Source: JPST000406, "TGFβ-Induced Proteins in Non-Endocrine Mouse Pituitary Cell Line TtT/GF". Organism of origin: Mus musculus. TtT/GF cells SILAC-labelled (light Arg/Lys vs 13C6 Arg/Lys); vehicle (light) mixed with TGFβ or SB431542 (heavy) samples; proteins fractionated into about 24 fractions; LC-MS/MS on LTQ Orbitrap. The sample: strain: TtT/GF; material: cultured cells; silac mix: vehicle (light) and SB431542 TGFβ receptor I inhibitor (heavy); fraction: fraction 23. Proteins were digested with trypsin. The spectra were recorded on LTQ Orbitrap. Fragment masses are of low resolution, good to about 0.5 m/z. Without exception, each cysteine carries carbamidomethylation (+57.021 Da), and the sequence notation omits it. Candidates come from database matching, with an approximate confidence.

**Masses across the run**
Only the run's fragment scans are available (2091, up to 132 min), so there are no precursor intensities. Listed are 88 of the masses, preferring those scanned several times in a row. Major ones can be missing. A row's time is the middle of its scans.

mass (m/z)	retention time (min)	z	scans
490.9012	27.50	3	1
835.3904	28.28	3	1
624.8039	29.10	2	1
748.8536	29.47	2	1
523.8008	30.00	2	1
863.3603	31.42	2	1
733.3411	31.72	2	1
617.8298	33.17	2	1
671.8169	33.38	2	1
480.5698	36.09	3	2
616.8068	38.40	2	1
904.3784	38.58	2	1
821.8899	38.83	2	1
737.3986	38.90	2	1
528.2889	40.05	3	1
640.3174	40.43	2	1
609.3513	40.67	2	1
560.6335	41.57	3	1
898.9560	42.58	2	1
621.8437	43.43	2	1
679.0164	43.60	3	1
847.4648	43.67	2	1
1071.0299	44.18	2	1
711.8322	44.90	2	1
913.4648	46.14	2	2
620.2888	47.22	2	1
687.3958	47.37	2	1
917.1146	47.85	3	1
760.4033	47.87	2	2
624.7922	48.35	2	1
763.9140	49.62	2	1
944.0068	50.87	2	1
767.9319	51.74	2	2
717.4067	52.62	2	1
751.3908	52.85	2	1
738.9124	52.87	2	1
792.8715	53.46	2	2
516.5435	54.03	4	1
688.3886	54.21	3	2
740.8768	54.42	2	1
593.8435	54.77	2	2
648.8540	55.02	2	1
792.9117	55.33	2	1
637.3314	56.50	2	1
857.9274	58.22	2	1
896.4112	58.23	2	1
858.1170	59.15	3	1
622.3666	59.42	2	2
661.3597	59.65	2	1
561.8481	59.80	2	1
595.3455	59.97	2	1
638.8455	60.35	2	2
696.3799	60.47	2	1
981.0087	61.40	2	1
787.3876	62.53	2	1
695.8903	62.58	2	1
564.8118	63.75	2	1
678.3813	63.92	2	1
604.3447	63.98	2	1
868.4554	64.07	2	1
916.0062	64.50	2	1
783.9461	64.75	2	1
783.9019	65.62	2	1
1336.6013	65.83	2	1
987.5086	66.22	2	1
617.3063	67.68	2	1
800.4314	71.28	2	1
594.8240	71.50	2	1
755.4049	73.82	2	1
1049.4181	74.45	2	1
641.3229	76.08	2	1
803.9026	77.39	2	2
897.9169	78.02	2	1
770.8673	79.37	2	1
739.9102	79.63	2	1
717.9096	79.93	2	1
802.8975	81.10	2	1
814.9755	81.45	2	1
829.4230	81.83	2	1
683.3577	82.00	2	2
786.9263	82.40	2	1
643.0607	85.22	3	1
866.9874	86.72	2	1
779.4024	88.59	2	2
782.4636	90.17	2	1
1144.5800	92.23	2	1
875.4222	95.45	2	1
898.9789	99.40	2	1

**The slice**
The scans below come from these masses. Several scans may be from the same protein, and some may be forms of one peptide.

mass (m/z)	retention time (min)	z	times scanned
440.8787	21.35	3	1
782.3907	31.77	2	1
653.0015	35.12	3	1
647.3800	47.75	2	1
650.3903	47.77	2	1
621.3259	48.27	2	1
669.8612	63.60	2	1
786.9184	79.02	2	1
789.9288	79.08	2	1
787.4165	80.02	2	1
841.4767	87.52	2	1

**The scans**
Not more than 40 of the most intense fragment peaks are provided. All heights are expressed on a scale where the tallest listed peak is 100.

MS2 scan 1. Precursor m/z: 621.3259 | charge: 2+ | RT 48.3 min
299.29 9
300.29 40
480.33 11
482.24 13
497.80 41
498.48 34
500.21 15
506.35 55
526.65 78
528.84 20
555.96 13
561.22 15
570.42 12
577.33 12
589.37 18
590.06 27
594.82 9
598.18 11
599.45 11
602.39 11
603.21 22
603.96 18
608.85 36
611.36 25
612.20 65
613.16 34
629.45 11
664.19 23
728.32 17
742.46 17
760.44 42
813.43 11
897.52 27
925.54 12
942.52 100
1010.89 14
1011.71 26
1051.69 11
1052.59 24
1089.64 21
Annotation: y2 at 300.29 | b4 at 482.24 | y4 at 500.21 | y8++ at 506.35 | y9++ at 555.96 | b5-H2O at 611.36 | p-H2O++ at 612.20 | b5 at 629.45 | b6 at 742.46 | y6 at 760.44 | b7 at 813.43 | y7 at 897.52 | b8-NH3 at 925.54 | b8 at 942.52 | y8 at 1011.71 | b9 at 1089.64
Candidate peptides:
- MVNHFIAEFK(+6) (confident)
Protein: Heat shock cognate 71 kDa protein (Hspa8, P63017)

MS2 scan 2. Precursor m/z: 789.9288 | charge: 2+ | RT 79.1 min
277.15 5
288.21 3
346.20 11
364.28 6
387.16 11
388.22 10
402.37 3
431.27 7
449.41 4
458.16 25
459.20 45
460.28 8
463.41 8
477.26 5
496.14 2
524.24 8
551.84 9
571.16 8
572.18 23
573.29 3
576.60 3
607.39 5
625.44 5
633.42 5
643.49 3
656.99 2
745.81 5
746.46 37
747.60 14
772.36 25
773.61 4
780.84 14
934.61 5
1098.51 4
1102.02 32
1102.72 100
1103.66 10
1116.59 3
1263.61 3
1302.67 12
Annotation: b2 at 277.15 | b3-H2O at 346.20 | b3 at 364.28 | a4 at 449.41 | b4-H2O or y8-H2O++ at 459.20 | y3 at 463.41 | b4 at 477.26 | y10++ at 551.84 | y4 at 576.60 | y6-H2O or b8-NH3 at 772.36 | p-H2O++ at 780.84 | y8 at 934.61 | b11-H2O at 1098.51 | y10 at 1102.72 | y10 13C at 1103.66 | b11 at 1116.59 | b12 at 1263.61 | y12 at 1302.67
Candidate peptides:
- FESLPAGSTLIFYK(+6) (confident)
Protein: Torsin-1A-interacting protein 1 (Tor1aip1, Q921T2) (or a close relative)

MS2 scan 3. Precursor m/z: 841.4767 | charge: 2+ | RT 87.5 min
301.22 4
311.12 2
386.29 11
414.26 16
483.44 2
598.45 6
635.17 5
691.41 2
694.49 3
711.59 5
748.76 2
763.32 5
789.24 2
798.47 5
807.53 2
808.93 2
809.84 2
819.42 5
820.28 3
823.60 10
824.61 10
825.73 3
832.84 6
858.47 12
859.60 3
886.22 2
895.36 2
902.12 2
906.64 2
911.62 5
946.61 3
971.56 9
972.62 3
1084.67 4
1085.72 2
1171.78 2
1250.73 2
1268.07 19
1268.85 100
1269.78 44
Annotation: b3 at 301.22 | a4 at 386.29 | b4 at 414.26 | y12++ at 635.17 | b8-NH3 at 807.53 | b8 at 824.61 | b8 13C at 825.73 | y8 at 858.47 | y8 13C at 859.60 | y9 or b9 at 971.56 | y12-H2O at 1250.73 | y12 at 1268.85 | y12 13C at 1269.78
Candidate peptides:
- VSNIPSLIFLDATTGK(+6) (confident)
Protein: Nucleoredoxin (Nxn, P97346)

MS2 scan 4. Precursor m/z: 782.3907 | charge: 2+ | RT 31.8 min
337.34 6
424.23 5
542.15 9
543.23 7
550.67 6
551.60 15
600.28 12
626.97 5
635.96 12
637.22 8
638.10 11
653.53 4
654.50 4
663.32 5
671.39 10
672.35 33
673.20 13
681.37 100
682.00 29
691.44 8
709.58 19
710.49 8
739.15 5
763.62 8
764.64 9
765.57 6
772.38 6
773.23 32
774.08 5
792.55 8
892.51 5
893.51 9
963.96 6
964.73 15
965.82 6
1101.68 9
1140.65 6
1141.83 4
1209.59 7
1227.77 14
Annotation: y3 at 337.34 | y4 at 424.23 | y11++ at 551.60 | b5 at 600.28 | b6 at 671.39 | y13-H2O++ at 672.35 | y13++ at 681.37 | y7 at 691.44 | y14++ at 739.15 | b7 at 772.38 | p-H2O++ at 773.23 | y8 at 792.55 | y9 at 893.51 | y10 at 964.73 | y10 13C at 965.82 | y11 at 1101.68 | b11 at 1140.65 | b11 13C at 1141.83 | b12-H2O at 1209.59 | b12 at 1227.77
Candidate peptides:
- SDPYHATTGPLSPSK(+6) (confident)
Protein: Gap junction alpha-1 protein (Gja1, P23242)

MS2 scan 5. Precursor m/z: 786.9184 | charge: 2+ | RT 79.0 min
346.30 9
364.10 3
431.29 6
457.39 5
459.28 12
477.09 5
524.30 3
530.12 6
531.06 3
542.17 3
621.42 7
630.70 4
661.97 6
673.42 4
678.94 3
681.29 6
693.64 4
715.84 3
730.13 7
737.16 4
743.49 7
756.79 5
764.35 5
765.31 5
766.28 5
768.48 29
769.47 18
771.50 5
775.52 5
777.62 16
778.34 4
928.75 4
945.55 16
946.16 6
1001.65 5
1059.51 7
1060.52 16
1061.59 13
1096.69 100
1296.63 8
Against scan 2, this peptide measures about 6.02 Da lighter. Shared peaks include that scan's b3 and b4. Shifted by that mass: that scan's y3 to 457.39, y10 to 1096.69, y12 to 1296.63.
Annotation: b3-H2O at 346.30 | b3 at 364.10 | y3 at 457.39 | b4-H2O at 459.28 | b4 at 477.09 | b8-H2O at 771.50 | p-H2O++ at 777.62 | y10 at 1096.69 | y12 at 1296.63
Candidate peptides:
- FESLPAGSTLIFYK (probable)
Protein: Torsin-1A-interacting protein 1 (Tor1aip1, Q921T2) (or a close relative)

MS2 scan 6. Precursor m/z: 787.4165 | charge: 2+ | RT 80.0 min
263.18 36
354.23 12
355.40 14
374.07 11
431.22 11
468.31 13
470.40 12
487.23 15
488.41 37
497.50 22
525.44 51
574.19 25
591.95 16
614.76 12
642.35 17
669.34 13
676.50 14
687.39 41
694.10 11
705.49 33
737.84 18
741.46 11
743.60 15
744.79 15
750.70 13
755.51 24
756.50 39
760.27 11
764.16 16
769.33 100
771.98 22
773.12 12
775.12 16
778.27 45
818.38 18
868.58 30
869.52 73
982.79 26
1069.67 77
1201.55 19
Annotation: y3 at 355.40 | b3-H2O at 374.07 | y4 at 468.31 | b4-H2O at 487.23 | b5-H2O at 574.19 | y11++ at 591.95 | y6 at 642.35 | b6-H2O at 687.39 | b6 at 705.49 | y7 at 756.50 | p-H2O++ at 778.27 | b7 at 818.38 | y8 at 869.52 | y9 at 982.79 | y10 at 1069.67 | b11-H2O at 1201.55
Candidate peptides:
- EMMLSIINSSITTK(+6) (confident)
Protein: T-complex protein 1 subunit gamma (Cct3, P80318)

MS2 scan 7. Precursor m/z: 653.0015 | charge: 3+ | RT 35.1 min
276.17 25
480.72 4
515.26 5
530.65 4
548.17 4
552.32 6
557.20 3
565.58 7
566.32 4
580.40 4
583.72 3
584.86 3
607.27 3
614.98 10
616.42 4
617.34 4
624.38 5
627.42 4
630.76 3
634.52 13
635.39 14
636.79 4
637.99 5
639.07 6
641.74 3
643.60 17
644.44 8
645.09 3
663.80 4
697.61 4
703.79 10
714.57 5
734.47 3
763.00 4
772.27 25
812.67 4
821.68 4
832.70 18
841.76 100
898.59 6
Annotation: y2 at 276.17 | b5 at 552.32 | y17+++ at 614.98 | y11++ at 616.42 | y5 at 627.42 | y13++ at 703.79 | y6 at 714.57 | b14++ at 734.47 | y14++ at 772.27 | y15++ at 821.68 | b16-H2O++ at 832.70 | b16++ at 841.76 | y8 at 898.59
Candidate peptides:
- DSLVHSSPHVALSHVDTR (confident)
Protein: Prostaglandin F2 receptor negative regulator (Ptgfrn, Q9WV91)

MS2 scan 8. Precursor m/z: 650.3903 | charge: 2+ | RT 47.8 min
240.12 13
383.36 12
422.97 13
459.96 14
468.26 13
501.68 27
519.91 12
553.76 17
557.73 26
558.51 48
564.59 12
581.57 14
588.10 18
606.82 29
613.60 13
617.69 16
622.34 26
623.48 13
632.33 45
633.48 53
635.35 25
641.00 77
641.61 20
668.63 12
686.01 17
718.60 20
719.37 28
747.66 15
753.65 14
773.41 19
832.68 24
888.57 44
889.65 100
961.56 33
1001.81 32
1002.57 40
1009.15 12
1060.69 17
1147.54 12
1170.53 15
Annotation: y2 at 240.12 | a4 at 383.36 | y4 or b5 at 468.26 | y10++ at 558.51 | b6 at 581.57 | p-H2O++ at 641.00 | b7 at 718.60 | y6 at 719.37 | b8 or y7 at 832.68 | y8 at 889.65 | b9 at 961.56 | y9 at 1002.57 | b10 at 1060.69
Candidate peptides:
- LAILGIHNEVSK(+6) (confident)
Protein: Alpha-actinin-1 (Actn1, Q7TPR4)

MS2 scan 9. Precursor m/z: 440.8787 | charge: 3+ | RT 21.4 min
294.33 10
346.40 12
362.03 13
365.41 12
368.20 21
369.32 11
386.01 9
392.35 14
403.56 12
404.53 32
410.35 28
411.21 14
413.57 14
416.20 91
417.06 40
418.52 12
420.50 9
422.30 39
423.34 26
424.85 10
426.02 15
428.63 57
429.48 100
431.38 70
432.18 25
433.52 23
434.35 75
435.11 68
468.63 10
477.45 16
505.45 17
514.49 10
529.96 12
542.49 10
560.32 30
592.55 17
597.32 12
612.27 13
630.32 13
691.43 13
Annotation: y2 at 294.33 | y5++ at 346.40 | y6++ at 403.56 | y3 at 431.38 | y3 13C at 432.18 | b8++ at 514.49 | y4 at 560.32 | y9++ at 592.55 | b5 at 630.32 | y5 at 691.43
Candidate peptides:
- HTNYNMEHIR(+6) (confident)
Protein: Alpha-actinin-1 (Actn1, Q7TPR4)

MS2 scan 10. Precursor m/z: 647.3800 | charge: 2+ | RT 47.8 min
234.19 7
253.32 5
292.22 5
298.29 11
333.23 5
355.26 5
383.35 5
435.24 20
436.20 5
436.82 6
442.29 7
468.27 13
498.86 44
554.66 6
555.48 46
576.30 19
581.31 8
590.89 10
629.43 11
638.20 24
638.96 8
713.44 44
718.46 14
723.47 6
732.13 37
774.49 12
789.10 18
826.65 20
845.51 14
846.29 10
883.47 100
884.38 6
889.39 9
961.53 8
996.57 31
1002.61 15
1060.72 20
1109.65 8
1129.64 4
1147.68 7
Against scan 8, this peptide measures about 6.02 Da lighter. Recurring here: that scan's b6, b7, b9 and b10. Moved by the same mass, divided by the ion's charge: that scan's y2 to 234.19, y6 to 713.44, y8 to 883.47, y9 to 996.57, y10++ to 555.48.
Annotation: y2 at 234.19 | b3 at 298.29 | y3 at 333.23 | a4 at 383.35 | y8++ at 442.29 | b5 at 468.27 | y9++ at 498.86 | y10++ at 555.48 | y5 at 576.30 | b6 at 581.31 | y11++ at 590.89 | p-H2O++ at 638.20 | y6 at 713.44 | b7 at 718.46 | y7 at 826.65 | y8 at 883.47 | y8 13C at 884.38 | b9 at 961.53 | y9 at 996.57 | b10 at 1060.72 | y10 at 1109.65 | b11-H2O at 1129.64 | b11 at 1147.68
Candidate peptides:
- LAILGIHNEVSK (confident)
Protein: Alpha-actinin-1 (Actn1, Q7TPR4)

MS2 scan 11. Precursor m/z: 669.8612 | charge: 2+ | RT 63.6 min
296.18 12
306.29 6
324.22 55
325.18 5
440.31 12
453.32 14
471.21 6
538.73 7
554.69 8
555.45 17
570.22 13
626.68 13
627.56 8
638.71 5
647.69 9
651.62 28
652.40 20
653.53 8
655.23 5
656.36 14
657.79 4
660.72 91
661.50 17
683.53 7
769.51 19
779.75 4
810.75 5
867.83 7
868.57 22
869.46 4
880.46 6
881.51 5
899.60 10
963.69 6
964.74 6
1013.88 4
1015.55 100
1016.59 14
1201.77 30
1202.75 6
Annotation: a2 at 296.18 | b2-H2O at 306.29 | b2 at 324.22 | y4 at 440.31 | b3-H2O at 453.32 | b3 at 471.21 | y5 at 555.45 | b4 at 570.22 | y6 at 656.36 | p-H2O++ at 660.72 | b5 at 683.53 | y7 at 769.51 | y8 at 868.57 | y8 13C at 869.46 | b7 at 899.60 | y9 at 1015.55 | y9 13C at 1016.59 | y10 at 1201.77 | y10 13C at 1202.75
Candidate peptides:
- HWFVLTDSSLK(+6) (confident)
Protein: TRIO and F-actin-binding protein (Triobp, Q99KW3)

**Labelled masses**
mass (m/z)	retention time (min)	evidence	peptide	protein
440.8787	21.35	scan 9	HTNYNMEHIR(+6)	Actn1
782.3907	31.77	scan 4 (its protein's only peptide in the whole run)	SDPYHATTGPLSPSK(+6)	Gja1 (rests on one peptide)
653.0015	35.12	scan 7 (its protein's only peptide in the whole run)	DSLVHSSPHVALSHVDTR	Ptgfrn (rests on one peptide)
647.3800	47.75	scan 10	LAILGIHNEVSK	Actn1
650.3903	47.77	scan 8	LAILGIHNEVSK(+6)	Actn1
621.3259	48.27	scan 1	MVNHFIAEFK(+6)	Hspa8
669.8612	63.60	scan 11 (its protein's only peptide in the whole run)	HWFVLTDSSLK(+6)	Triobp (rests on one peptide)
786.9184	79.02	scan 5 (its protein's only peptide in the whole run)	FESLPAGSTLIFYK	Tor1aip1 (or a close relative) (rests on one peptide)
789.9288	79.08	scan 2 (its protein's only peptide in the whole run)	FESLPAGSTLIFYK(+6)	Tor1aip1 (or a close relative) (rests on one peptide)
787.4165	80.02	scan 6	EMMLSIINSSITTK(+6)	Cct3
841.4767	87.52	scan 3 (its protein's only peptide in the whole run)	VSNIPSLIFLDATTGK(+6)	Nxn (rests on one peptide)

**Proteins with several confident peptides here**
- Scans 8, 9 and 10: 2 peptides of Alpha-actinin-1 (Actn1, Q7TPR4). These scans cover residues 566-577 and 705-714 of its 892 residues.